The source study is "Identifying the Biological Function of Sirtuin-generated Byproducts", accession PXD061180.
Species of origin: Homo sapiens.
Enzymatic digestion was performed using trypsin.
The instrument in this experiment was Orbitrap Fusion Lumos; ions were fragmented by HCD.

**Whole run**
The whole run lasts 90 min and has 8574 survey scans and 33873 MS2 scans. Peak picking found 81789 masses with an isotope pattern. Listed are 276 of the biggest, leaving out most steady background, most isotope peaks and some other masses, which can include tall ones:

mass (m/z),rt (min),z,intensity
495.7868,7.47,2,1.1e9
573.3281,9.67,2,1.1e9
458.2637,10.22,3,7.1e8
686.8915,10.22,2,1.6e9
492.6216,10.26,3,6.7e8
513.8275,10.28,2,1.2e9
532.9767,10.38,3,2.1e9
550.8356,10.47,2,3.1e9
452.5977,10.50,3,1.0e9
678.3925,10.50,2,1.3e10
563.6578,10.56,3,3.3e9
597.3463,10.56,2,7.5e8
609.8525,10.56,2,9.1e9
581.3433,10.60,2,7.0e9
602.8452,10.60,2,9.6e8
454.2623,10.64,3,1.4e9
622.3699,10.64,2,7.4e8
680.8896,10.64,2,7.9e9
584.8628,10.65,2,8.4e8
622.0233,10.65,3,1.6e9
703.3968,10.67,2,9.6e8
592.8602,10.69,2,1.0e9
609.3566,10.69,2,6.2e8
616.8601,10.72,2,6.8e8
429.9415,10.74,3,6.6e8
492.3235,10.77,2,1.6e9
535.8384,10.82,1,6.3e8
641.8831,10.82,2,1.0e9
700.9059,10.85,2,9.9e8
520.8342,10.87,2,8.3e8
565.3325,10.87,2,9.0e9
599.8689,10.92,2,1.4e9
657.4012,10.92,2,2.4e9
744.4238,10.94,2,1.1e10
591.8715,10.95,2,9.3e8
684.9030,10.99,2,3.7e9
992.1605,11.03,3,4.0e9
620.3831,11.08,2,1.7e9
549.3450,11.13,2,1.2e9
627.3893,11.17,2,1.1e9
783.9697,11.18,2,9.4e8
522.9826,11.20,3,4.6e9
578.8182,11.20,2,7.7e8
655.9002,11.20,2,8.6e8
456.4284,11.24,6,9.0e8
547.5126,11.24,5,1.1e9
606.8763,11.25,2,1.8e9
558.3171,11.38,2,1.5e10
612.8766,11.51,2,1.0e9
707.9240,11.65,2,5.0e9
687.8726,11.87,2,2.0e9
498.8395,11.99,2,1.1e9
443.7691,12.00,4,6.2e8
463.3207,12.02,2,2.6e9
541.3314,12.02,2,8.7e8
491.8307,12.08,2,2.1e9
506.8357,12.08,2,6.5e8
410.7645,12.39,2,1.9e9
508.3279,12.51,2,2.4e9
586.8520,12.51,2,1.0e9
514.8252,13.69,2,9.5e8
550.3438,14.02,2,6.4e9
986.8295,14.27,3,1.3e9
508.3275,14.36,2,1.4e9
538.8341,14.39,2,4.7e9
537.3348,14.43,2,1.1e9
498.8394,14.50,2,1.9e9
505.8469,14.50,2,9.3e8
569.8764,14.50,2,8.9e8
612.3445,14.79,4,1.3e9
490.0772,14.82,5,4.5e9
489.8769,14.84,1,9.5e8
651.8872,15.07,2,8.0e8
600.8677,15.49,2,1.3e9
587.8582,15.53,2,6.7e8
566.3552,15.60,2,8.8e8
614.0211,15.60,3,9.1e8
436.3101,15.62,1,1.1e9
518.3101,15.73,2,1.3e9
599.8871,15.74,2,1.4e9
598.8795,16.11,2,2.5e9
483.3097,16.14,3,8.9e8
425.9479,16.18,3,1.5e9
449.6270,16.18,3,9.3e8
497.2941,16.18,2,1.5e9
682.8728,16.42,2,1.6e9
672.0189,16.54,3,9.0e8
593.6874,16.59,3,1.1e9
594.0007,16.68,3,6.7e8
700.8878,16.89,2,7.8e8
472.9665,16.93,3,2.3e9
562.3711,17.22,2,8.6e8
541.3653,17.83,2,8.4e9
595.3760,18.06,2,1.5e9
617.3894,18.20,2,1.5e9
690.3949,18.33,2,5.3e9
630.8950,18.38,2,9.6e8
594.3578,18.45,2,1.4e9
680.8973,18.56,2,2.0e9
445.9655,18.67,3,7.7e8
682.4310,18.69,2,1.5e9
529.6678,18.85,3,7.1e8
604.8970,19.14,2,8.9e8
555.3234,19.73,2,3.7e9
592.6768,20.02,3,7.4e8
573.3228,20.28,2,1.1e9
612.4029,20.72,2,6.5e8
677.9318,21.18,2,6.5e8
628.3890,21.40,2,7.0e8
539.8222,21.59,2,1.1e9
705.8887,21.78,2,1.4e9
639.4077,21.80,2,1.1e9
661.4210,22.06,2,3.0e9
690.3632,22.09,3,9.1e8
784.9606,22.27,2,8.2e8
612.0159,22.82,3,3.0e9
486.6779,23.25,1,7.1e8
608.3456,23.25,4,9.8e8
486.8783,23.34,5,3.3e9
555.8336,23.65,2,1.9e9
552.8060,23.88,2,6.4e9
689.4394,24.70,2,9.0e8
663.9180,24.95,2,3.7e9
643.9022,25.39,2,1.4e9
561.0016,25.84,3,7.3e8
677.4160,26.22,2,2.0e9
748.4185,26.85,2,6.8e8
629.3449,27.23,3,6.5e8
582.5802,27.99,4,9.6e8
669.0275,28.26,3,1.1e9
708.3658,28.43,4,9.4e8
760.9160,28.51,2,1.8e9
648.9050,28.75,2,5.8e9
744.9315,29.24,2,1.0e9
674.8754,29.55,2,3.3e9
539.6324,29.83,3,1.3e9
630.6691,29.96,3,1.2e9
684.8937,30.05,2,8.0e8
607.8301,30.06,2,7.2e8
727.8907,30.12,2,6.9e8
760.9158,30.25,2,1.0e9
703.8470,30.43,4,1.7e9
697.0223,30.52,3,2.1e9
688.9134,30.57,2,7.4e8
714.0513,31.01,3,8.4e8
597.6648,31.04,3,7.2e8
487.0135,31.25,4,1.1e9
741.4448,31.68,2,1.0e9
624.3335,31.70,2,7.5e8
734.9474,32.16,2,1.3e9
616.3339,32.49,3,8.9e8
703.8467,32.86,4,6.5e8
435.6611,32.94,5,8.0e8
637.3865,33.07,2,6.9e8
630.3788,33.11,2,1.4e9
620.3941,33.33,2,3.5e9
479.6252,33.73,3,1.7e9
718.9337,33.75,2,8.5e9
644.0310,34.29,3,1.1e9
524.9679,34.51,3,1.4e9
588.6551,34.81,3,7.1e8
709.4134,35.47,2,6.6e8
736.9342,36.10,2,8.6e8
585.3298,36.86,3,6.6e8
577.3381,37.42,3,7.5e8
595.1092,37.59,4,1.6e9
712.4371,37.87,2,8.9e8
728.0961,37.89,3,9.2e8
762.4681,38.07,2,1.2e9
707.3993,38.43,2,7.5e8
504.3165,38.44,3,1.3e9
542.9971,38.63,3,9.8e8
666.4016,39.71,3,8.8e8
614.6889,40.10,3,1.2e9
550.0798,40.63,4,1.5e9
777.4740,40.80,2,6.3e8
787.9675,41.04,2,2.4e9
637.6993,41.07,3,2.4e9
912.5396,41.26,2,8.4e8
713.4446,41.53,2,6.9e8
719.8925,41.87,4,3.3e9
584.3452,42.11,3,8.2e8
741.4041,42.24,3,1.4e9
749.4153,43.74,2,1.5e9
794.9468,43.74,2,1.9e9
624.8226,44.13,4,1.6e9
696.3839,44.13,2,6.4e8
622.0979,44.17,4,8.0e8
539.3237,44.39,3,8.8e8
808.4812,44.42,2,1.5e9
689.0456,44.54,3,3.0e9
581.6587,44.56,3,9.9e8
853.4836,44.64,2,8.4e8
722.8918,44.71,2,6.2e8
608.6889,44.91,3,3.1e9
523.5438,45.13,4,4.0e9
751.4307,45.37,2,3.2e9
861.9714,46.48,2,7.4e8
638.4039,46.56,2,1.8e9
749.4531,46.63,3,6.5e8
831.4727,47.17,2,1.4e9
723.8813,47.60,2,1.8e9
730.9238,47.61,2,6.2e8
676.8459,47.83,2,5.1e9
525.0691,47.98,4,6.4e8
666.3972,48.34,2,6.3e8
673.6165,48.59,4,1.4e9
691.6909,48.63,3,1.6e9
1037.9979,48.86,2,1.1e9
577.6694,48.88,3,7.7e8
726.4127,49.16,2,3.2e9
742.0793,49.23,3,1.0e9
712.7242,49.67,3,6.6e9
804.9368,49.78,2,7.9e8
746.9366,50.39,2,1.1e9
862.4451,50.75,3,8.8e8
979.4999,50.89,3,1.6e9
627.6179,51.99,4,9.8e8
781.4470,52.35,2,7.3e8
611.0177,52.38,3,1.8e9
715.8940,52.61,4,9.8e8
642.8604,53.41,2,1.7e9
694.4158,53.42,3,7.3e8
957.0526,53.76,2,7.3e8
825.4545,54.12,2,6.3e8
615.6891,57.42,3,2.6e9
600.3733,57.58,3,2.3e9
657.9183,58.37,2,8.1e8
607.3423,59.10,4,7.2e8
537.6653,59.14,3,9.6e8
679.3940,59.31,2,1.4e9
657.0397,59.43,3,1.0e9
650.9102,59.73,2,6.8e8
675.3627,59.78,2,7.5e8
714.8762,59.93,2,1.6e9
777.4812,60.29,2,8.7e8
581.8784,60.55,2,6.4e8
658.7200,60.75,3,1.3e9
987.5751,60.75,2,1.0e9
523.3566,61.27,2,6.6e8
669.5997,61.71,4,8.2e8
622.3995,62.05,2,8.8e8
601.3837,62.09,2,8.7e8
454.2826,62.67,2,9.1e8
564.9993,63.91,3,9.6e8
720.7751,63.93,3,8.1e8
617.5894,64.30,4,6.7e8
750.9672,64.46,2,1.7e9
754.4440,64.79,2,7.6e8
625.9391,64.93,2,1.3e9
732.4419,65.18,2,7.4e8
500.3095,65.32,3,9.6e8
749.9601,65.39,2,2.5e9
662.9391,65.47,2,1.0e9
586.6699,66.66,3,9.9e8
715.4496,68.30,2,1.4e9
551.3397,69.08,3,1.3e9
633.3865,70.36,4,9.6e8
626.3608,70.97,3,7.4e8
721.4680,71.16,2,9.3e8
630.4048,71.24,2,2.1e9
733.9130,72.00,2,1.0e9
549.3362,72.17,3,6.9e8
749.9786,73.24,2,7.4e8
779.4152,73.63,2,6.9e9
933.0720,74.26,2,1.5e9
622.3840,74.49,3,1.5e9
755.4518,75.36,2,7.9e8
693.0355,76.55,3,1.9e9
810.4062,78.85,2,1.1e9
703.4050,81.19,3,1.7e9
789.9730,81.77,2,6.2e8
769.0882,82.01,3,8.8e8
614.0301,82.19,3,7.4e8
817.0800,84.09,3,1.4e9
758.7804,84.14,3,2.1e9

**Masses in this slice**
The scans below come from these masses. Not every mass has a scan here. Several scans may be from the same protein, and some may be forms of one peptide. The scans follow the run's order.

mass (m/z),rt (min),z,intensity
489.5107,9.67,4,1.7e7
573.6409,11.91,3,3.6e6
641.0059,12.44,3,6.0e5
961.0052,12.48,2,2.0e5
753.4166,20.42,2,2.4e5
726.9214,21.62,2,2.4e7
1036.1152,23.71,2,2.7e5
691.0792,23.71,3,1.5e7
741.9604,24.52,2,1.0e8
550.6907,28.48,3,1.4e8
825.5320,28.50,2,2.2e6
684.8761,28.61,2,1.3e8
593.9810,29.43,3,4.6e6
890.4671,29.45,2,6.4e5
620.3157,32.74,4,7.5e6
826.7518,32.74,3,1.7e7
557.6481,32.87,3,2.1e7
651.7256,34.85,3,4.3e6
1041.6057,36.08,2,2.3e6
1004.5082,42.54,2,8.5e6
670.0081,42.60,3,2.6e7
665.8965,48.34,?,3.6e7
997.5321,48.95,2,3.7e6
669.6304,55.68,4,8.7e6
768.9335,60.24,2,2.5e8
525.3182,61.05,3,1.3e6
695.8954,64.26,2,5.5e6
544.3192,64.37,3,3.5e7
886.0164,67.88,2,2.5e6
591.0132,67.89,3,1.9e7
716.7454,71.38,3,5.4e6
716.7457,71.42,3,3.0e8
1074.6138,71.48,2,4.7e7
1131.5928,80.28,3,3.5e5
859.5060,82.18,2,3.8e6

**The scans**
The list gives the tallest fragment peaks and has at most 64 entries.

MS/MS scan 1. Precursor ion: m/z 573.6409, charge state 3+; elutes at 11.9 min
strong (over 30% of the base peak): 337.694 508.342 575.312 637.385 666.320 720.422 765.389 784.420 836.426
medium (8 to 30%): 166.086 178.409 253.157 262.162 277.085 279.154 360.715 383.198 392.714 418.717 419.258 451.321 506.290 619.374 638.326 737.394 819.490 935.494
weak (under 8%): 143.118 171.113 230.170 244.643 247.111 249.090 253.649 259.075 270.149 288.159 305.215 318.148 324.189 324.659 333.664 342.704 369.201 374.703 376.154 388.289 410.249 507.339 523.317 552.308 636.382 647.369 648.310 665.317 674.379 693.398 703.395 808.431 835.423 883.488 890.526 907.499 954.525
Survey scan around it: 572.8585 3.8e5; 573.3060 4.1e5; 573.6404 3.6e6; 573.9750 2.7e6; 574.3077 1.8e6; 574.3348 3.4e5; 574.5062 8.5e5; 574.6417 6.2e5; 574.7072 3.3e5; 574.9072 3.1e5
Identified fragments: internal VA-CO (143.12) | internal VA (171.11) | internal VM(+15.99) (247.11) | internal M(+15.99)E-CO (249.09) | internal M(+15.99)E-H2O (259.08) | internal M(+15.99)E (277.09) | tag ion (305.22) | internal AVM(+15.99) (318.15) | y4-CH4SO(2+) (360.72) | internal VM(+15.99)E (376.15) | y4(2+) (392.71) | b1 (419.26) | y1 (451.32) | b2 (506.29) | y2 (508.34) | p-CH4SO(3+) (552.31) | y3-H2O (619.37) | y3 (637.39) | a3 (638.33) | b3-H2O (648.31) | b3 (666.32) | y4-CH4SO (720.42) | a4 (737.39) | b4 (765.39) | y4 (784.42) | a5 (808.43) | y5-CH4SO (819.49) | b5 (836.43) | y5 (883.49) | y6-CH4SO (890.53) | a6 (907.50) | b6 (935.49) | y6 (954.53)
Peptide call: (+304.21)-NSC(+57.02)VAVM(+15.99)EGK(+304.21)
Assignment confidence: very strong, 99%
Lower-ranked matches: n/a
Source protein: Stress-70 protein, mitochondrial (HSPA9, P38646)

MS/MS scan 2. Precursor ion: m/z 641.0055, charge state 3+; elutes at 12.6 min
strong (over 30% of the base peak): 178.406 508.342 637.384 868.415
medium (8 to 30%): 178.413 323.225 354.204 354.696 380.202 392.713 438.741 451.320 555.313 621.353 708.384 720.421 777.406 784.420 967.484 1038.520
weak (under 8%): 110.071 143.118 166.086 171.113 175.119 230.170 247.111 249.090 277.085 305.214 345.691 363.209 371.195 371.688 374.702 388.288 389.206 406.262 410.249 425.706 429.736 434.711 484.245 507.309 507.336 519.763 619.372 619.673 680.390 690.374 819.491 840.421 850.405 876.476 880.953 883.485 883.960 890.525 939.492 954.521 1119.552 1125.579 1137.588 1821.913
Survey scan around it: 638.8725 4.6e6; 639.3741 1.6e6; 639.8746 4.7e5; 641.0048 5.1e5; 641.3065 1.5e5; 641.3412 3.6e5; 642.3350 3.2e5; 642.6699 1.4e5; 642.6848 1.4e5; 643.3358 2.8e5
Compared with scan 1, this peptide measures about 202.09 Da heavier. Shared peaks include scan 1's y1, y2, y3, y4, y4(2+), y5 and y6. Shifted by that mass: that scan's b1 to 621.35 (b3 here), b2 to 708.38 (b4 here), b3 to 868.42 (b5 here), b4 to 967.48 (b6 here), b5 to 1038.52 (b7 here).
Identified fragments: tag ion (305.21) | y4(2+) (392.71) | b1 (406.26) | y1 (451.32) | b2 (507.31) | y2 (508.34) | y3-H2O (619.37) | p-CH4SO(3+) (619.67) | b3 (621.35) | y3 (637.38) | a4 (680.39) | b4-H2O (690.37) | b4 (708.38) | y4-CH4SO (720.42) | y4 (784.42) | y5-CH4SO (819.49) | a5 (840.42) | b5-H2O (850.41) | b5 (868.42) | y5 (883.49) | y6-CH4SO (890.53) | a6 (939.49) | y6 (954.52) | b6 (967.48) | b7 (1038.52) | b8 (1137.59)
Peptide call: (+304.21)-TTNSC(+57.02)VAVM(+15.99)EGK(+304.21)
Assignment confidence: very strong, 99%
Lower-ranked matches: n/a
Source protein: Stress-70 protein, mitochondrial (HSPA9, P38646)

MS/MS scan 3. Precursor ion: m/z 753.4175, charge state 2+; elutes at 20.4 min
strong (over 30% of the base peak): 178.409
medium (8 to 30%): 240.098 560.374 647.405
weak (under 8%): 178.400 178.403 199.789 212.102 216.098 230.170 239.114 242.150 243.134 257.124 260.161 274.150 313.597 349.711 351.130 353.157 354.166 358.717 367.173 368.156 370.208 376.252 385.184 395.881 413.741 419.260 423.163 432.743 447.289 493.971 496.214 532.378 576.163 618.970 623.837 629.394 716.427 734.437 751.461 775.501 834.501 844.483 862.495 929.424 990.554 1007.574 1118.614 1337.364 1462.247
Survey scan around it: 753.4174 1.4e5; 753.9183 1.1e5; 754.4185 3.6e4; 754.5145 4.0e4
Identified fragments: y2-H2O (242.15) | y2-NH3 (243.13) | y2 (260.16) | y3-H2O (370.21) | b1 (376.25) | internal QQQ (385.18) | b2 (447.29) | a3 (532.38) | b3 (560.37) | b4-H2O (629.39) | b4 (647.41) | b5-H2O (716.43) | b5 (734.44) | a6 (834.50) | b6-H2O (844.48) | b6 (862.50) | y8-NH3 (929.42) | b7 (990.55) | b8 (1118.61)
Peptide call: (+304.21)-AALSSQQQQQL
Assignment confidence: very strong, 99%
Lower-ranked matches: n/a
Source protein: GRB10-interacting GYF protein 2 (GIGYF2, Q6Y7W6)

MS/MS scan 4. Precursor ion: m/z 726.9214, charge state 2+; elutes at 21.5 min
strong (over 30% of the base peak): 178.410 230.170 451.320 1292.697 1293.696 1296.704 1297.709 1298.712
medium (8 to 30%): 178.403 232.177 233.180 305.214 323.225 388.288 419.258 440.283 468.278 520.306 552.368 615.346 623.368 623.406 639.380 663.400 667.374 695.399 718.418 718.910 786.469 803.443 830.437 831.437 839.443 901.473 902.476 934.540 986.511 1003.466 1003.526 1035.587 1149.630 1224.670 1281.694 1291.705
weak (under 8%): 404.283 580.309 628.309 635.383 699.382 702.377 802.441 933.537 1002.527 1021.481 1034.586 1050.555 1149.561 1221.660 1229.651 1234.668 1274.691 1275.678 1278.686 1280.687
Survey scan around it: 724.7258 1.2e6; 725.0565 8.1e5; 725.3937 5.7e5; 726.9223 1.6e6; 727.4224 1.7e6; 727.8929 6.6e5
Identified fragments: tag ion (305.21) | b1 (419.26) | y1 (451.32) | b2 (520.31) | y2 (552.37) | y3 (623.41) | a3 (639.38) | b3 (667.37) | y4 (786.47) | a4 (802.44) | b4 (830.44) | b5 (901.47) | y5 (933.54) | b6 (1002.53) | y6 (1034.59)
Peptide call: (+304.21)-NTFYATK(+304.21)
Assignment confidence: very strong, 99%
Lower-ranked matches: n/a
Source protein: Stress-70 protein, mitochondrial (HSPA9, P38646)

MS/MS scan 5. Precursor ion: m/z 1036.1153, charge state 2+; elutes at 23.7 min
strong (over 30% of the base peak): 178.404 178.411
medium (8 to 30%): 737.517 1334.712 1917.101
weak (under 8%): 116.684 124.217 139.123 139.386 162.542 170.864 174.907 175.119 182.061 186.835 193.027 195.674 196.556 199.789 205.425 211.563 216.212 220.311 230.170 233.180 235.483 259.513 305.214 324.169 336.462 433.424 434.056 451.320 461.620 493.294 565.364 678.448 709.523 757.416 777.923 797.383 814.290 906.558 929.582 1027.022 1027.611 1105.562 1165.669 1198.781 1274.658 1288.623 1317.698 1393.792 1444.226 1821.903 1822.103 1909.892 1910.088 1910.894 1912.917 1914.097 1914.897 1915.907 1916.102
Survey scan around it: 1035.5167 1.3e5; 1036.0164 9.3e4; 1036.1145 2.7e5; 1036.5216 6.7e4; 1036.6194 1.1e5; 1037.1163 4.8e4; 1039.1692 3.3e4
Identified fragments: tag ion (305.21) | y1 (451.32) | y2 (565.36) | y3 (678.45) | a1 (709.52) | b1 (737.52) | y5 (906.56) | p-NH3(2+) (1027.61) | b5 (1165.67) | y9-NH3 (1317.70) | y9 (1334.71) | b7 (1393.79)
Peptide call: (+304.21)-K(+304.21)PSEDEVLNK(+304.21)
Assignment confidence: very strong, 98%
Lower-ranked matches: n/a
Source protein: EH domain-binding protein 1 (EHBP1, Q8NDI1)

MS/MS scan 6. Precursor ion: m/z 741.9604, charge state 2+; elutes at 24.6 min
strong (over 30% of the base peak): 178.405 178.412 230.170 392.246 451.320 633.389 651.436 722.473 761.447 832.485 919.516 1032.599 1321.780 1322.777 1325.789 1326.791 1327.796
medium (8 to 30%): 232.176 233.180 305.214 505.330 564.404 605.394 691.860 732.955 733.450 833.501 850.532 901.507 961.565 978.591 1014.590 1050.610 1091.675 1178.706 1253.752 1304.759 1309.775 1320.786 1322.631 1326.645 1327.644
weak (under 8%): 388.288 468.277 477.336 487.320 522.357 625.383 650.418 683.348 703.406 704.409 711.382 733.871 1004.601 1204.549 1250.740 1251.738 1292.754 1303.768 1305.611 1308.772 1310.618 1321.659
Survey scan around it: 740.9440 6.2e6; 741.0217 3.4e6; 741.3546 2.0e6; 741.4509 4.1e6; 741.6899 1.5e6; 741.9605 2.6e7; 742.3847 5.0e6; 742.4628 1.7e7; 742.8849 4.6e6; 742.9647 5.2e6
Identified fragments: tag ion (305.21) | b1 (392.25) | y1 (451.32) | a2 (477.34) | b2-H2O (487.32) | b2 (505.33) | y2 (564.40) | a3 (605.39) | b3 (633.39) | y3 (651.44) | y4 (722.47) | p-H2O(2+) (732.96) | p-NH3(2+) (733.45) | b4 (761.45) | b5 (832.49) | y5-NH3 (833.50) | y5 (850.53) | b6-H2O (901.51) | b6 (919.52) | y6-NH3 (961.57) | y6 (978.59) | a7 (1004.60) | b7-H2O (1014.59) | b7 (1032.60) | y7 (1091.68)
Peptide call: (+304.21)-SLQQASLK(+304.21)
Assignment confidence: very strong, 99%
Lower-ranked matches: n/a
Source protein: Stress-70 protein, mitochondrial (HSPA9, P38646)

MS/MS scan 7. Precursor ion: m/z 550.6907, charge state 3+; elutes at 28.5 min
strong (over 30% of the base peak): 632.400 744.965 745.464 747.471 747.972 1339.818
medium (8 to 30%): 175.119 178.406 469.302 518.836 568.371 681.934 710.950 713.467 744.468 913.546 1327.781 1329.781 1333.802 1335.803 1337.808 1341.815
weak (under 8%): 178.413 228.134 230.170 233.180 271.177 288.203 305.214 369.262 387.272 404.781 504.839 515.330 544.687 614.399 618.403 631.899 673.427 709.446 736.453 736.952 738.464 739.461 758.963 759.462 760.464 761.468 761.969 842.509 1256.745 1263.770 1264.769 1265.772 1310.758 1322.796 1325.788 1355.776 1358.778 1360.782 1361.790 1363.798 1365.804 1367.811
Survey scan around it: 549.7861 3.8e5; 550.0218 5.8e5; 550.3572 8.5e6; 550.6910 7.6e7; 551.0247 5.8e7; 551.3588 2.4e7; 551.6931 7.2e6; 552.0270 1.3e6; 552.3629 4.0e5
Identified fragments: y1 (175.12) | y2-NH3 (271.18) | y2 (288.20) | tag ion (305.21) | b1(2+) (369.26) | y3 (387.27) | b2(2+) (404.78) | b3(2+) (469.30) | y4 (515.33) | b4(2+) (518.84) | p-H2O(3+) (544.69) | b5(2+) (568.37) | y5 (614.40) | b6(2+) (632.40) | b7-NH3(2+) (673.43) | b7(2+) (681.93) | y6 (713.47) | y7 (842.51) | y8 (913.55)
Peptide call: (+304.21)-K(+304.21)AEVVQVIR
Assignment confidence: very strong, 99%
Lower-ranked matches: n/a
Source protein: Coiled-coil domain-containing protein 86 (CCDC86, Q9H6F5)

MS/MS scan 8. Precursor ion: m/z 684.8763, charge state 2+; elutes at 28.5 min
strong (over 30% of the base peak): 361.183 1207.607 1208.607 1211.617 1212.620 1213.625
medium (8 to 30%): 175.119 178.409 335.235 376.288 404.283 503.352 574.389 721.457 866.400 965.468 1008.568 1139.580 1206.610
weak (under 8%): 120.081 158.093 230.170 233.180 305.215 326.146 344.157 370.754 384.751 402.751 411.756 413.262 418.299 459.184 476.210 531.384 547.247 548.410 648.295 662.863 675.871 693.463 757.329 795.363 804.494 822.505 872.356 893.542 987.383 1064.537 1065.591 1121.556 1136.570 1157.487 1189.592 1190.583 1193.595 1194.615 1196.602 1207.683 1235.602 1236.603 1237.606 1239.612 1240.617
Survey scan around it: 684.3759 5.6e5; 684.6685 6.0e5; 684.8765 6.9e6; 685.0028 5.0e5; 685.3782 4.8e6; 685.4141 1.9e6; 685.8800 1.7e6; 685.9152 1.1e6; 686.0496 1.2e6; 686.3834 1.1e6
Identified fragments: immonium F (120.08) | y1-NH3 (158.09) | y1 (175.12) | tag ion (305.22) | y3-NH3 (344.16) | y3 (361.18) | a1 (376.29) | b1 (404.28) | y4-NH3 (459.18) | y4 (476.21) | b2 (503.35) | y5 (547.25) | b3 (574.39) | y6 (648.30) | p-H2O(2+) (675.87) | a4 (693.46) | b4 (721.46) | y7 (795.36) | b5-H2O (804.49) | b5 (822.51) | y8 (866.40) | b6 (893.54) | y9 (965.47) | b7 (1008.57) | b8 (1065.59)
Peptide call: (+304.21)-VVAFTADGER
Assignment confidence: very strong, 99%
Lower-ranked matches: n/a
Source protein: Stress-70 protein, mitochondrial (HSPA9, P38646)

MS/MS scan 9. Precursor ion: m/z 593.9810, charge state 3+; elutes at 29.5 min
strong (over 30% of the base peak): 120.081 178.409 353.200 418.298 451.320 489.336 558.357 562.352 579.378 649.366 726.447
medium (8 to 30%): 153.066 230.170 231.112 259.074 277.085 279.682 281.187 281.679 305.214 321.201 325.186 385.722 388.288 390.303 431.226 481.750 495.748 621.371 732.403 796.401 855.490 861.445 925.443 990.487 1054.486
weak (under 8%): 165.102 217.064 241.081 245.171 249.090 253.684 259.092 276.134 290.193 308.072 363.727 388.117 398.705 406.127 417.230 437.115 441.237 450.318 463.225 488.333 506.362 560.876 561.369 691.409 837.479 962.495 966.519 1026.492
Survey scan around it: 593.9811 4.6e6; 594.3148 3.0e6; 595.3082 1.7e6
Identified fragments: immonium F (120.08) | internal EE-H2O (241.08) | internal M(+15.99)E-CO (249.09) | internal M(+15.99)E-H2O (259.07) | internal EE (259.09) | internal FQ (276.13) | internal M(+15.99)E (277.09) | y2-NH3(2+) (281.68) | y2(2+) (290.19) | tag ion (305.21) | internal C(+57.02)M(+15.99) (308.07) | y3(2+) (363.73) | internal M(+15.99)EE-H2O (388.12) | a1 (390.30) | internal M(+15.99)EE (406.13) | b1 (418.30) | internal C(+57.02)M(+15.99)E (437.12) | y1 (451.32) | b2 (489.34) | y2-H2O (561.37) | y2-NH3 (562.35) | y2 (579.38) | a3 (621.37) | b3 (649.37) | y3 (726.45) | b4-CH4SO (732.40) | b4 (796.40) | y4-H2O (837.48) | y4 (855.49) | b5-CH4SO (861.45) | b5 (925.44) | y5-H2O (966.52) | b6-CH4SO (990.49) | a6 (1026.49) | b6 (1054.49)
Peptide call: (+304.21)-LAC(+57.02)M(+15.99)EEFQK(+304.21)
Assignment confidence: very strong, 99%
Lower-ranked matches: n/a
Source protein: Cytoskeleton-associated protein 5 (CKAP5, Q14008)

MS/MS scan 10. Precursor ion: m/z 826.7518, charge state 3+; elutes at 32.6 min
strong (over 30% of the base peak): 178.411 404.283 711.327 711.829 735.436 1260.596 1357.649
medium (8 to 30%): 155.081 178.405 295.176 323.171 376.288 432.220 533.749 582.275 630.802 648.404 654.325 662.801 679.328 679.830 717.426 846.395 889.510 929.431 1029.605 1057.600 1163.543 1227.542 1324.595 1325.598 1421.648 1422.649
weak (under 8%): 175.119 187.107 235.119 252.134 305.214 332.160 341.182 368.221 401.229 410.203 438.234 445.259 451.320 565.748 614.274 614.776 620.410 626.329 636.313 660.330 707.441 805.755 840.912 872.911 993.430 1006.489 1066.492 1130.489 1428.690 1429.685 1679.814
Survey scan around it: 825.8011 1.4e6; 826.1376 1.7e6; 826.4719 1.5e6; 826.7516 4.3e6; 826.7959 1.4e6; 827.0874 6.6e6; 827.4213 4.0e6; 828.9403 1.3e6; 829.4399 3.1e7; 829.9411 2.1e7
Identified fragments: internal PG (155.08) | y1 (175.12) | internal PH (235.12) | internal PGP (252.13) | tag ion (305.21) | internal PGPA (323.17) | internal PFS (332.16) | a1 (376.29) | b1 (404.28) | y3 (432.22) | y9-CH4SO(2+) (533.75) | y9(2+) (565.75) | y10-CH4SO(2+) (582.28) | y10(2+) (614.27) | y10(2+) isotope (614.78) | a3 (620.41) | y11-CH4SO(2+) (630.80) | b3 (648.40) | y5 (660.33) | y11(2+) (662.80) | y12-CH4SO(2+) (679.33) | y12-CH4SO(2+) isotope (679.83) | a4 (707.44) | y12(2+) (711.33) | y12(2+) isotope (711.83) | b4-H2O (717.43) | b4 (735.44) | y7 (846.40) | b6 (889.51) | y8-CH4SO (929.43) | y8 (993.43) | a8 (1029.61) | b8 (1057.60) | y9-CH4SO (1066.49) | y9 (1130.49) | y10-CH4SO (1163.54) | y10 (1227.54) | y11-CH4SO (1260.60) | y11 (1324.60) | y11 isotope (1325.60) | y12-CH4SO (1357.65) | y12 (1421.65) | y12 isotope (1422.65) | y13-CH4SO (1428.69) | y13-CH4SO isotope (1429.69) | y16-CH4SO (1679.81)
Peptide call: (+304.21)-VPFSPGPAPPPHM(+15.99)GELDQER
Assignment confidence: very strong, 99%
Lower-ranked matches: n/a
Source protein: GRB10-interacting GYF protein 2 (GIGYF2, Q6Y7W6)

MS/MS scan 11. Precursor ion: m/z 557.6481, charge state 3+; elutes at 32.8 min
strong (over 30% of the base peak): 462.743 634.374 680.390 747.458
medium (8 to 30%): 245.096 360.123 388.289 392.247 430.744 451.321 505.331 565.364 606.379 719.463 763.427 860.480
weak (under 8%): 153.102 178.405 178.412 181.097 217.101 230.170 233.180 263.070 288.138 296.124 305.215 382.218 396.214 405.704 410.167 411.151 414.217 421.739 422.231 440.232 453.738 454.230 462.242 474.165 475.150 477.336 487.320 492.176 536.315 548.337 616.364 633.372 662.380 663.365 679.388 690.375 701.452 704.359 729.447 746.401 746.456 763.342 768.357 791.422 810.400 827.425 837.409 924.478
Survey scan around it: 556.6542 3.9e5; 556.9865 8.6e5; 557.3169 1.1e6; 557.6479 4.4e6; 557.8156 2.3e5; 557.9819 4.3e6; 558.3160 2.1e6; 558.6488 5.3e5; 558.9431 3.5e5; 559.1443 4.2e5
Identified fragments: internal PM(+15.99)-CO (217.10) | internal PM(+15.99) (245.10) | internal M(+15.99)D (263.07) | tag ion (305.22) | internal PM(+15.99)D (360.12) | y4-CH4SO(2+) (382.22) | b1 (392.25) | y4-NH3(2+) (405.70) | y4(2+) (414.22) | y5-CH4SO(2+) (430.74) | y1 (451.32) | y5-H2O(2+) (453.74) | y5-NH3(2+) (454.23) | y5(2+) (462.74) | internal PM(+15.99)DN (474.17) | a2 (477.34) | b2-H2O (487.32) | b2 (505.33) | p-CH4SO(3+) (536.32) | y2-NH3 (548.34) | y2 (565.36) | a3 (606.38) | b3-H2O (616.36) | b3 (634.37) | y3-H2O (662.38) | y3-NH3 (663.37) | y3 (680.39) | a4 (719.46) | b4-H2O (729.45) | b4 (747.46) | y4-CH4SO (763.43) | y4-NH3 (810.40) | y4 (827.43) | y5-CH4SO (860.48) | y5 (924.48)
Peptide call: (+304.21)-SIELPM(+15.99)DNK(+304.21)
Assignment confidence: very strong, 99%
Lower-ranked matches: n/a
Source protein: Heterogeneous nuclear ribonucleoprotein D0 (HNRNPD, Q14103)

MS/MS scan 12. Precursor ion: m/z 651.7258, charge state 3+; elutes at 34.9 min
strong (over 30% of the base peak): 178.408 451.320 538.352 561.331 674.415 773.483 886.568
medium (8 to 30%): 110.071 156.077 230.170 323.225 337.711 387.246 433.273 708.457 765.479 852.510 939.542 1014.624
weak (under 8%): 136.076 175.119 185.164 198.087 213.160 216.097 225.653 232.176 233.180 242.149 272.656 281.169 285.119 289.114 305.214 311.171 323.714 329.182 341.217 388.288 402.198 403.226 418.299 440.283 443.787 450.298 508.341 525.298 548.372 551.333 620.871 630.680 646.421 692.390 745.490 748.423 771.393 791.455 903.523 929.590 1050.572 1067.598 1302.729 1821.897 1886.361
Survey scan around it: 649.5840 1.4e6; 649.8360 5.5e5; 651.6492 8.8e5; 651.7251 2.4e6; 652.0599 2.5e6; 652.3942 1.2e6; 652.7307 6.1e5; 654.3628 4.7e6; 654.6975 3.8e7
Identified fragments: internal IV-CO (185.16) | internal QS-H2O (198.09) | internal IV (213.16) | internal QS (216.10) | internal QI (242.15) | internal SSGG (289.11) | tag ion (305.21) | internal IQS-H2O (311.17) | internal IQS (329.18) | internal QIV (341.22) | b1 (433.27) | y1 (451.32) | y8-H2O(2+) (525.30) | y2 (538.35) | b2 (561.33) | a3 (646.42) | b3 (674.42) | y4 (708.46) | a4 (745.49) | y5 (765.48) | b4 (773.48) | y6 (852.51) | b5 (886.57) | y7 (939.54) | b6 (1014.62) | y8-NH3 (1050.57) | y8 (1067.60) | b10 (1302.73)
Peptide call: (+304.21)-QQIVIQSSGGLSK(+304.21)
Assignment confidence: very strong, 99%
Lower-ranked matches: n/a
Source protein: Stress-70 protein, mitochondrial (HSPA9, P38646)

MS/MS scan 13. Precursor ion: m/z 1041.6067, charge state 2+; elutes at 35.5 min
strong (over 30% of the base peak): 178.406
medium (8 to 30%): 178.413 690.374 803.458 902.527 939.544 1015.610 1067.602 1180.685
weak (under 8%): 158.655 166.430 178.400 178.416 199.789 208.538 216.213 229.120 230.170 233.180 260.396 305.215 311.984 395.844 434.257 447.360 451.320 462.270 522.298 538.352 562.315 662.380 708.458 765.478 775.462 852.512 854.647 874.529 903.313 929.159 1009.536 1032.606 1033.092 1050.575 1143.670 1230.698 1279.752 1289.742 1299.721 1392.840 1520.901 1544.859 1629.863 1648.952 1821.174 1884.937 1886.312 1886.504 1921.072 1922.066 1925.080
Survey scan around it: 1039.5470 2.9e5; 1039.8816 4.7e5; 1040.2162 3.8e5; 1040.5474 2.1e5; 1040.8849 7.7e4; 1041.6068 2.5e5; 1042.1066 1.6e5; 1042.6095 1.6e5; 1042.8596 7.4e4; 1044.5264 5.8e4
Relative to scan 12, this peptide measures about 129.04 Da heavier. The peaks in common include that scan's y1, y2, y4, y5, y6, y7 and y8. Shifted by that mass: scan 12's b1 to 562.32 (b2 here), b2 to 690.37 (b3 here), b3 to 803.46 (b4 here), b4 to 902.53 (b5 here), b5 to 1015.61 (b6 here).
Identified fragments: tag ion (305.22) | b1 (434.26) | y1 (451.32) | y2 (538.35) | b2 (562.32) | a3 (662.38) | b3 (690.37) | y4 (708.46) | y5 (765.48) | a4 (775.46) | b4 (803.46) | y6 (852.51) | a5 (874.53) | b5 (902.53) | y7 (939.54) | b6 (1015.61) | p-H2O(2+) (1032.61) | p-NH3(2+) (1033.09) | y8-NH3 (1050.58) | y8 (1067.60) | b7 (1143.67) | y9 (1180.69) | b8 (1230.70) | y10 (1279.75) | b9-H2O (1299.72) | y11 (1392.84) | y12 (1520.90) | b12 (1544.86) | y13 (1648.95)
Peptide call: (+304.21)-EQQIVIQSSGGLSK(+304.21)
Assignment confidence: very strong, 99%
Lower-ranked matches: n/a
Source protein: Stress-70 protein, mitochondrial (HSPA9, P38646)

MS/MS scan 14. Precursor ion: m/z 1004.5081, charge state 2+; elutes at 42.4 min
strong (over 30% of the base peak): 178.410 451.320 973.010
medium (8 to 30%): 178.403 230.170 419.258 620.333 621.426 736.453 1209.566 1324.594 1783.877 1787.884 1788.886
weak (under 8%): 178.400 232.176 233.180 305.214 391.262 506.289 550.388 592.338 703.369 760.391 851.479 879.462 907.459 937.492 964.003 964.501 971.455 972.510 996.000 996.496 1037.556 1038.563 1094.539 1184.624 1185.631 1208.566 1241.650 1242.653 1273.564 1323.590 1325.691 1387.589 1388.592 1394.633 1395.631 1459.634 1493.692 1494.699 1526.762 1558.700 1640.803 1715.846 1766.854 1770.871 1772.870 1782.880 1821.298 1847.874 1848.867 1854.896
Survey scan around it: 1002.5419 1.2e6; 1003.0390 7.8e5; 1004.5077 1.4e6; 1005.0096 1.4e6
Identified fragments: tag ion (305.21) | a1 (391.26) | b1 (419.26) | y1 (451.32) | b2 (506.29) | y2 (550.39) | a3 (592.34) | b3 (620.33) | y3 (621.43) | b4-CH4SO (703.37) | y4 (736.45) | b5-CH4SO (760.39) | y5 (851.48) | b6-CH4SO (907.46) | b6 (971.46) | p-CH4SO(2+) (972.51) | p-NH3(2+) (996.00) | p-NH3(2+) isotope (996.50) | y6 (1037.56) | y6 isotope (1038.56) | y7 (1184.62) | y7 isotope (1185.63) | b8-CH4SO (1208.57) | y8 (1241.65) | b9-CH4SO (1323.59) | b9-CH4SO isotope (1324.59) | b9 (1387.59) | b10-CH4SO (1394.63) | b11-CH4SO (1493.69)
Peptide call: (+304.21)-NSNM(+15.99)GFWDDAVK(+304.21)
Assignment confidence: very strong, 99%
Lower-ranked matches: n/a
Source protein: GRB10-interacting GYF protein 2 (GIGYF2, Q6Y7W6)

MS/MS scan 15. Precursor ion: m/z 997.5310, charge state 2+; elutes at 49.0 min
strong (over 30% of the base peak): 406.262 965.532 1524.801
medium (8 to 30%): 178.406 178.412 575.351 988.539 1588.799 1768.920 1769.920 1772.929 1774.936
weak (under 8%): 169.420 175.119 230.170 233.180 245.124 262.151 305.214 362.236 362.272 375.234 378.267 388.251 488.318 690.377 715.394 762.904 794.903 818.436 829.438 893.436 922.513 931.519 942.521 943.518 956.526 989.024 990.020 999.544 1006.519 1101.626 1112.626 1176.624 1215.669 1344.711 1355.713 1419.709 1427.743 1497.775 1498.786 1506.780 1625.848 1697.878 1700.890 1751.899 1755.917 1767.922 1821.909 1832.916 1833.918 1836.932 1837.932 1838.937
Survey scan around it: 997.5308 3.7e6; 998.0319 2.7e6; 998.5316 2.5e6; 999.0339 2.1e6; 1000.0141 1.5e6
Identified fragments: y1 (175.12) | y2-NH3 (245.12) | y2 (262.15) | tag ion (305.21) | y3 (375.23) | a1 (378.27) | b1 (406.26) | y4 (488.32) | y5 (575.35) | y6 (690.38) | b4-CH4SO (715.39) | y14-CH4SO(2+) (762.90) | y14(2+) (794.90) | y7 (818.44) | b5-CH4SO (829.44) | b5 (893.44) | y8 (931.52) | b6-CH4SO (942.52) | p-CH4SO(2+) (965.53) | y9 (988.54) | p-NH3(2+) (989.02) | b7-CH4SO (999.54) | b6 (1006.52) | y10 (1101.63) | b8-CH4SO (1112.63) | b8 (1176.62) | y11 (1215.67) | y12 (1344.71) | b10-CH4SO (1355.71) | b10 (1419.71) | y13-CH4SO (1427.74) | y14-CH4SO (1524.80) | y14 (1588.80)
Peptide call: (+304.21)-TPM(+15.99)ENIGLQDSLLSR
Assignment confidence: very strong, 99%
Lower-ranked matches: n/a
Source protein: DNA replication licensing factor MCM3 (MCM3, P25205)

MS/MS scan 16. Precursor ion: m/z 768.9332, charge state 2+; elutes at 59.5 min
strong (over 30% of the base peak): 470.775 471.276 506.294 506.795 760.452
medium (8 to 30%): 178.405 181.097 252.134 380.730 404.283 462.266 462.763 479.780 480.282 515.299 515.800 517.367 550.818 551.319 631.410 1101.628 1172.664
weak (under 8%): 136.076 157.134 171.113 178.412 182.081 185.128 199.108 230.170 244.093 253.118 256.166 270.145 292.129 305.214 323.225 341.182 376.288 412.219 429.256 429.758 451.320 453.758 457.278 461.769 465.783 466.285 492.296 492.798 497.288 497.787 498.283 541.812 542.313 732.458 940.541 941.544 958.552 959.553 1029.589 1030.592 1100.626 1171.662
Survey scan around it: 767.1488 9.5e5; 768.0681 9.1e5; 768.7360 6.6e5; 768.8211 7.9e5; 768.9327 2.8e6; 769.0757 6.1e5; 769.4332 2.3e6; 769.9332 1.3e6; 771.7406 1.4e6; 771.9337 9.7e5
Identified fragments: immonium Y (136.08) | y1 (182.08) | internal PTA-H2O (252.13) | y2 (253.12) | internal AAL (256.17) | internal PTA (270.15) | tag ion (305.21) | internal PTAA (341.18) | a1 (376.29) | b1 (404.28) | internal PTAAA (412.22) | b2 (517.37) | b3 (631.41) | a4 (732.46) | b4 (760.45) | b6-H2O (940.54) | b6 (958.55) | b6 isotope (959.55) | b7 (1029.59) | b8 (1100.63) | b9 (1171.66)
Peptide call: (+304.21)-VINEPTAAALAY
Assignment confidence: very strong, 99%
Lower-ranked matches: n/a
Source protein: Stress-70 protein, mitochondrial (HSPA9, P38646)

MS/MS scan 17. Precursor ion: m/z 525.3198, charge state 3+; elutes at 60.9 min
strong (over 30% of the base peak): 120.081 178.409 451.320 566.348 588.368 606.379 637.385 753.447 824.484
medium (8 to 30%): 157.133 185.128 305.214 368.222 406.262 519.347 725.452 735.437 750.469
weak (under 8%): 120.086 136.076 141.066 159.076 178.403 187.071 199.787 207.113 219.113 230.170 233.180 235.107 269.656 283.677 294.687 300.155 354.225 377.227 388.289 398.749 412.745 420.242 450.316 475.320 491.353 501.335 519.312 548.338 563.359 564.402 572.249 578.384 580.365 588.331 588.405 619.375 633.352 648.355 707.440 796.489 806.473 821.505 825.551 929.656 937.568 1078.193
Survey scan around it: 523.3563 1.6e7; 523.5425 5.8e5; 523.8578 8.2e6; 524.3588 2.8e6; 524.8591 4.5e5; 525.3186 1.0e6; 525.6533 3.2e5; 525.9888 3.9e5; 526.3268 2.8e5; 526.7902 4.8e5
Identified fragments: immonium F (120.08) | internal AL-CO (157.13) | internal AD-CO (159.08) | internal AL (185.13) | internal AD (187.07) | internal SF-CO (207.11) | internal FA (219.11) | internal SF (235.11) | y2(2+) (283.68) | internal LAD (300.16) | tag ion (305.21) | b1 (406.26) | y1 (451.32) | a2 (491.35) | b2-H2O (501.34) | p-H2O(3+) (519.31) | b2 (519.35) | y2-H2O (548.34) | y2 (566.35) | a3 (578.38) | b3-H2O (588.37) | b3 (606.38) | y3-H2O (619.38) | y3 (637.39) | a4 (725.45) | b4-H2O (735.44) | y4 (750.47) | b4 (753.45) | a5 (796.49) | b5-H2O (806.47) | y5 (821.51) | b5 (824.48) | b6 (937.57)
Peptide call: (+304.21)-TLSFALADK(+304.21)
Assignment confidence: very strong, 99%
Lower-ranked matches: n/a
Source protein: Phosphopentomutase (PGM2, Q96G03)

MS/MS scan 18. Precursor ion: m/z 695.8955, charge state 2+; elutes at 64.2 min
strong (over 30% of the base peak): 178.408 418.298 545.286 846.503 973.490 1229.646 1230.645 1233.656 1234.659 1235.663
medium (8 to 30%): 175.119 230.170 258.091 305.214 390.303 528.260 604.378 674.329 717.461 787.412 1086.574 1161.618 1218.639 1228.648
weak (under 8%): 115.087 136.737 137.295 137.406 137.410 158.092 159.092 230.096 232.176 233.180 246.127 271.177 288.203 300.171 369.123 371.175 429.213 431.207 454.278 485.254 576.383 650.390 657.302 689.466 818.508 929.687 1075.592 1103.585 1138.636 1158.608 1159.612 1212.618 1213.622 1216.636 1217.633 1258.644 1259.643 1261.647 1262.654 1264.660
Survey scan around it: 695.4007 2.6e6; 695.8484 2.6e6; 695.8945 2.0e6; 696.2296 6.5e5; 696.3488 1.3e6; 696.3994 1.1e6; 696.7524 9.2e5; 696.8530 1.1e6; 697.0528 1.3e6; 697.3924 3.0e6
Identified fragments: y1-NH3 (158.09) | immonium W (159.09) | y1 (175.12) | y2-NH3 (271.18) | y2 (288.20) | tag ion (305.21) | internal PC(+57.02)I (371.18) | a1 (390.30) | b1 (418.30) | internal WLE (429.21) | y3-NH3 (431.21) | y4-NH3 (528.26) | y4 (545.29) | a2 (576.38) | b2 (604.38) | y5-NH3 (657.30) | y5 (674.33) | a3 (689.47) | b3 (717.46) | y6 (787.41) | a4 (818.51) | b4 (846.50) | y7 (973.49) | a6 (1075.59) | b6 (1103.59)
Peptide call: (+304.21)-IWLEPC(+57.02)IR
Assignment confidence: very strong, 99%
Lower-ranked matches: n/a
Source protein: Ubiquitin carboxyl-terminal hydrolase 48 (USP48, Q86UV5)

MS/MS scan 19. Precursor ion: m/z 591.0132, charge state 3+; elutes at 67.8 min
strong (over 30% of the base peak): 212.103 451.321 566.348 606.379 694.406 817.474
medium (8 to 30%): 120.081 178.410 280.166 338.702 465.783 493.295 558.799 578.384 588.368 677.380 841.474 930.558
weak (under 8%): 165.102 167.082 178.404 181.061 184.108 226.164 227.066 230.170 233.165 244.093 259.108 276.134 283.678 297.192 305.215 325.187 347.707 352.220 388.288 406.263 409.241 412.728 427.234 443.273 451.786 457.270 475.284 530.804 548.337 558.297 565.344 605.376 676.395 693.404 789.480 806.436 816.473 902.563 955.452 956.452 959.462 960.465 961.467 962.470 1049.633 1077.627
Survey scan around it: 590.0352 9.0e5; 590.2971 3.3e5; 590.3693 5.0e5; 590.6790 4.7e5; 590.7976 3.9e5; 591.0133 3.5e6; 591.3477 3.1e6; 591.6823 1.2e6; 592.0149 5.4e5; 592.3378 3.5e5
Identified fragments: immonium F (120.08) | internal PN-CO (184.11) | internal PN (212.10) | y1(2+) (226.16) | internal QD (244.09) | internal FQ (276.13) | y2(2+) (283.68) | tag ion (305.22) | internal LPN (325.19) | y3-H2O(2+) (338.70) | y3(2+) (347.71) | b1 (406.26) | y4-NH3(2+) (412.73) | y1 (451.32) | b2-H2O (475.28) | b2 (493.30) | y2-H2O (548.34) | y2 (566.35) | a3 (578.38) | b3-H2O (588.37) | b3 (606.38) | y3-H2O (676.40) | y3-NH3 (677.38) | y3 (694.41) | a5 (789.48) | b5 (817.47) | y4 (841.47) | a6 (902.56) | b6 (930.56) | a7 (1049.63) | b7 (1077.63)
Peptide call: (+304.21)-TSLPNLFQDK(+304.21)
Assignment confidence: very strong, 99%
Lower-ranked matches: n/a
Source protein: Ubiquitin carboxyl-terminal hydrolase 48 (USP48, Q86UV5)

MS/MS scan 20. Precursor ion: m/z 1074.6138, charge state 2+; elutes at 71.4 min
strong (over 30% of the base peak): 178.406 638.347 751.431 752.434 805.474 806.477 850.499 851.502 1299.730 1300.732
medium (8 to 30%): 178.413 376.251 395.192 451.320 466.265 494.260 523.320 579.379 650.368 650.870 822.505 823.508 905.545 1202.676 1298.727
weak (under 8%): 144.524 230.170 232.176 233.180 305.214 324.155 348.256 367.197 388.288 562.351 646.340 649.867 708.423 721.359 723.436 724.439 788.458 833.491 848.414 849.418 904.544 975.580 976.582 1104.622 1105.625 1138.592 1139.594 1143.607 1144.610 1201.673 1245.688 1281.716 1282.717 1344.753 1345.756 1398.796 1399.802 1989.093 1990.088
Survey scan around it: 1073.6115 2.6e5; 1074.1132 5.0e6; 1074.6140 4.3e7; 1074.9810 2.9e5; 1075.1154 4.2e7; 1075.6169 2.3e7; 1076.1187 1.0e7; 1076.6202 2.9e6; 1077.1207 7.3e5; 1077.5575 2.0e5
Identified fragments: tag ion (305.21) | internal PPE (324.16) | a1 (348.26) | b1 (376.25) | internal PPEA (395.19) | y1 (451.32) | internal PPEAV (494.26) | b2 (523.32) | y2-NH3 (562.35) | y2 (579.38) | b3 (638.35) | y9(2+) (649.87) | y3 (708.42) | a4 (723.44) | b4 (751.43) | y4 (805.47) | a5 (822.51) | b5 (850.50) | y5 (904.54) | y6 (975.58) | y7 (1104.62) | y8 (1201.67) | y9 (1298.73)
Peptide call: (+304.21)-AFDLVPPEAVPEQK(+304.21)
Assignment confidence: very strong, 99%
Lower-ranked matches: n/a
Source protein: Phosphopentomutase (PGM2, Q96G03)

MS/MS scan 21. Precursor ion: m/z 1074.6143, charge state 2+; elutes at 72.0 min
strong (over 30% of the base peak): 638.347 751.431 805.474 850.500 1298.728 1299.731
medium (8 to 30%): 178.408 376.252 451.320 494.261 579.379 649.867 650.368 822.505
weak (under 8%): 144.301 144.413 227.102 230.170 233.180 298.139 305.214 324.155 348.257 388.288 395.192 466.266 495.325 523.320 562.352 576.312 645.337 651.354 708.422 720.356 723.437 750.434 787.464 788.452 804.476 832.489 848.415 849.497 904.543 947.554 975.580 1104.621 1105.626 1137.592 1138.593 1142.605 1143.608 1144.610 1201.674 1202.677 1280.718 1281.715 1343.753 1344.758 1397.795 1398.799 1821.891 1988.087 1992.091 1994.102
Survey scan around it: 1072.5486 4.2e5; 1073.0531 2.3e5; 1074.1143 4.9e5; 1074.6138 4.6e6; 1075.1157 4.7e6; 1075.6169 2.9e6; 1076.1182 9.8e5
Same precursor as scan 20. The peaks in common include that scan's y3, y4, y5, y6, y7, y8, y9 and y9(2+).
Identified fragments: internal PE (227.10) | internal PEA (298.14) | tag ion (305.21) | internal PPE (324.16) | a1 (348.26) | b1 (376.25) | internal PPEA (395.19) | y1 (451.32) | internal PPEAV (494.26) | a2 (495.33) | b2 (523.32) | y2-NH3 (562.35) | y2 (579.38) | b3 (638.35) | y9(2+) (649.87) | y9(2+) isotope (650.37) | y3 (708.42) | a4 (723.44) | b4 (751.43) | y4-H2O (787.46) | y4-NH3 (788.45) | y4 (805.47) | a5 (822.51) | b5-H2O (832.49) | b5 (850.50) | y5 (904.54) | b6 (947.55) | y6 (975.58) | y7 (1104.62) | y7 isotope (1105.63) | y8 (1201.67) | y8 isotope (1202.68) | y9-H2O (1280.72) | y9-H2O isotope (1281.72) | y9 (1298.73) | y9 isotope (1299.73) | b10 (1343.75) | b10 isotope (1344.76) | y10 (1397.80) | y10 isotope (1398.80)
Peptide call: (+304.21)-AFDLVPPEAVPEQK(+304.21)
Assignment confidence: very strong, 99%
Lower-ranked matches: n/a
Source protein: Phosphopentomutase (PGM2, Q96G03)

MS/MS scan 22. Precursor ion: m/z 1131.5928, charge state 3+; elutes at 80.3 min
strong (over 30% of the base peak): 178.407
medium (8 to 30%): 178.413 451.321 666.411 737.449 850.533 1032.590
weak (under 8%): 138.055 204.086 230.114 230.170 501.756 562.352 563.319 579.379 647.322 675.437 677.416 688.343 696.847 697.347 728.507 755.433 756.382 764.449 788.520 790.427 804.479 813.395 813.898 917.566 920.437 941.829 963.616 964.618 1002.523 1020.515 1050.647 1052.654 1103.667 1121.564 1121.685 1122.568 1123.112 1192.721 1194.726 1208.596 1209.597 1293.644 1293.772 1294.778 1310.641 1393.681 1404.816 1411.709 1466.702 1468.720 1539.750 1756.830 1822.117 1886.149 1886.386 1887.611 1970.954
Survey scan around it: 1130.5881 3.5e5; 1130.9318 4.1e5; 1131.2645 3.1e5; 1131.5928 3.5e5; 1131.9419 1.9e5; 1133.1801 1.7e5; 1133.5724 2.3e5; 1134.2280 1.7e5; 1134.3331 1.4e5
Identified fragments: none
Peptide call: unknown
Part of the spectrum fits: (+304.21)-EQLDTETSTTQSETIQTAASLLASQK(+304.21) [z=3] - y1 (451.32) | y2 (579.38) | y3 (666.41) | y4 (737.45) | b4 (790.43) | y5 (850.53) | y6 (963.62) | b6 (1020.52) | y7 (1050.65) | b7 (1121.56) | y8 (1121.69) | y9 (1192.72) | b8 (1208.60) | y10 (1293.77)

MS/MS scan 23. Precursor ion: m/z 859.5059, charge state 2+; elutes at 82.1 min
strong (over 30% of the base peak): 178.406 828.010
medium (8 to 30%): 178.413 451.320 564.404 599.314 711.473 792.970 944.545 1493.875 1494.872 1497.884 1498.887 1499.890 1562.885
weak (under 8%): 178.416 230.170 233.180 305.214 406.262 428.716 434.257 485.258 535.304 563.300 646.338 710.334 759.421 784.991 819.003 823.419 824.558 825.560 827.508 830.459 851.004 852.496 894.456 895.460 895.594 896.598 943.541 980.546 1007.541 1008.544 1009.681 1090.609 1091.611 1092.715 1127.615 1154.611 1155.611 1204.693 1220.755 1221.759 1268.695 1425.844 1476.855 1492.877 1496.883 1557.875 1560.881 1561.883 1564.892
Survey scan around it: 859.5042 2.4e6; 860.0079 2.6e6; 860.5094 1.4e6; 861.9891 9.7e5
Identified fragments: tag ion (305.21) | a1 (406.26) | b1 (434.26) | y1 (451.32) | a2 (535.30) | b2 (563.30) | y2 (564.40) | b3-CH4SO (646.34) | b3 (710.33) | y3 (711.47) | b4-CH4SO (759.42) | b4 (823.42) | y4 (824.56) | y4 isotope (825.56) | p-CH4SO(2+) (827.51) | b5-CH4SO (830.46) | b5 (894.46) | b5 isotope (895.46) | y5 (895.59) | b6-CH4SO (943.54) | b6-CH4SO isotope (944.55) | b6 (1007.54) | b7-CH4SO (1090.61) | b7 (1154.61) | y8-CH4SO (1220.76)
Peptide call: (+304.21)-EEM(+15.99)LALFLK(+304.21)
Assignment confidence: very strong, 99%
Lower-ranked matches: n/a
Source protein: GRB10-interacting GYF protein 2 (GIGYF2, Q6Y7W6)

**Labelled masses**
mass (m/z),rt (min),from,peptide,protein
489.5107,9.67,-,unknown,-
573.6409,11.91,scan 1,(+304.21)-NSC(+57.02)VAVM(+15.99)EGK(+304.21),HSPA9
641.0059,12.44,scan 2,(+304.21)-TTNSC(+57.02)VAVM(+15.99)EGK(+304.21),HSPA9
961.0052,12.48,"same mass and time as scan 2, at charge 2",(+304.21)-TTNSC(+57.02)VAVM(+15.99)EGK(+304.21),HSPA9
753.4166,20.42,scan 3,(+304.21)-AALSSQQQQQL,GIGYF2
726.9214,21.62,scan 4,(+304.21)-NTFYATK(+304.21),HSPA9
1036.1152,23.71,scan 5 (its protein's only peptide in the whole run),(+304.21)-K(+304.21)PSEDEVLNK(+304.21),EHBP1 (rests on one peptide)
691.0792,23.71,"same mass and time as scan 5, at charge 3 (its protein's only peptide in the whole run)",(+304.21)-K(+304.21)PSEDEVLNK(+304.21),EHBP1 (rests on one peptide)
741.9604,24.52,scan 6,(+304.21)-SLQQASLK(+304.21),HSPA9
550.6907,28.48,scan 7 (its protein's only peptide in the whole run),(+304.21)-K(+304.21)AEVVQVIR,CCDC86 (rests on one peptide)
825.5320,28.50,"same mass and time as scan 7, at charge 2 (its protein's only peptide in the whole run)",(+304.21)-K(+304.21)AEVVQVIR,CCDC86 (rests on one peptide)
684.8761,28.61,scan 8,(+304.21)-VVAFTADGER,HSPA9
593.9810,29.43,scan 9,(+304.21)-LAC(+57.02)M(+15.99)EEFQK(+304.21),CKAP5
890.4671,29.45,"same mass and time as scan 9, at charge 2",(+304.21)-LAC(+57.02)M(+15.99)EEFQK(+304.21),CKAP5
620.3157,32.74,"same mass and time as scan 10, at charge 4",(+304.21)-VPFSPGPAPPPHM(+15.99)GELDQER,GIGYF2
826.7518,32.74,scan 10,(+304.21)-VPFSPGPAPPPHM(+15.99)GELDQER,GIGYF2
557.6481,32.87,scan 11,(+304.21)-SIELPM(+15.99)DNK(+304.21),HNRNPD
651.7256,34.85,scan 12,(+304.21)-QQIVIQSSGGLSK(+304.21),HSPA9
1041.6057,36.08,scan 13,(+304.21)-EQQIVIQSSGGLSK(+304.21),HSPA9
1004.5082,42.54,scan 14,(+304.21)-NSNM(+15.99)GFWDDAVK(+304.21),GIGYF2
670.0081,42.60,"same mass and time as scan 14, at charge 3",(+304.21)-NSNM(+15.99)GFWDDAVK(+304.21),GIGYF2
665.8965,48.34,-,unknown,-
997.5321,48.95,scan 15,(+304.21)-TPM(+15.99)ENIGLQDSLLSR,MCM3
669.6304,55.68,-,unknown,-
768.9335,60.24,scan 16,(+304.21)-VINEPTAAALAY,HSPA9
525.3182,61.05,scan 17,(+304.21)-TLSFALADK(+304.21),PGM2
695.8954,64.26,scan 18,(+304.21)-IWLEPC(+57.02)IR,USP48
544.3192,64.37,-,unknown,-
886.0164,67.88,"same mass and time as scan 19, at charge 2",(+304.21)-TSLPNLFQDK(+304.21),USP48
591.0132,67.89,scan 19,(+304.21)-TSLPNLFQDK(+304.21),USP48
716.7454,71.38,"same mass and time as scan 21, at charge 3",(+304.21)-AFDLVPPEAVPEQK(+304.21),PGM2
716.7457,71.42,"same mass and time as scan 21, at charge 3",(+304.21)-AFDLVPPEAVPEQK(+304.21),PGM2
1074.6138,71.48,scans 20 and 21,(+304.21)-AFDLVPPEAVPEQK(+304.21),PGM2
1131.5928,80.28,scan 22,unknown,-
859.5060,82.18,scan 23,(+304.21)-EEM(+15.99)LALFLK(+304.21),GIGYF2

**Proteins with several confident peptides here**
- Scans 1, 2, 4, 6, 8, 12, 13 and 16: 8 peptides of Stress-70 protein, mitochondrial (HSPA9, P38646). These scans cover residues 62-73, 90-99, 115-121, 219-230, 542-555 and 639-646 of its 679 residues.
- Scans 3, 10, 14 and 23: 4 peptides of GRB10-interacting GYF protein 2 (GIGYF2, Q6Y7W6). These scans cover residues 46-54, 590-609, 646-656 and 1073-1084 of its 1299 residues.
- Scans 17, 20 and 21: 2 peptides of Phosphopentomutase (PGM2, Q96G03). These scans cover residues 269-282 and 304-312 of its 612 residues.
- Scans 18 and 19: 2 peptides of Ubiquitin carboxyl-terminal hydrolase 48 (USP48, Q86UV5). These scans cover residues 34-41 and 718-727 of its 1035 residues.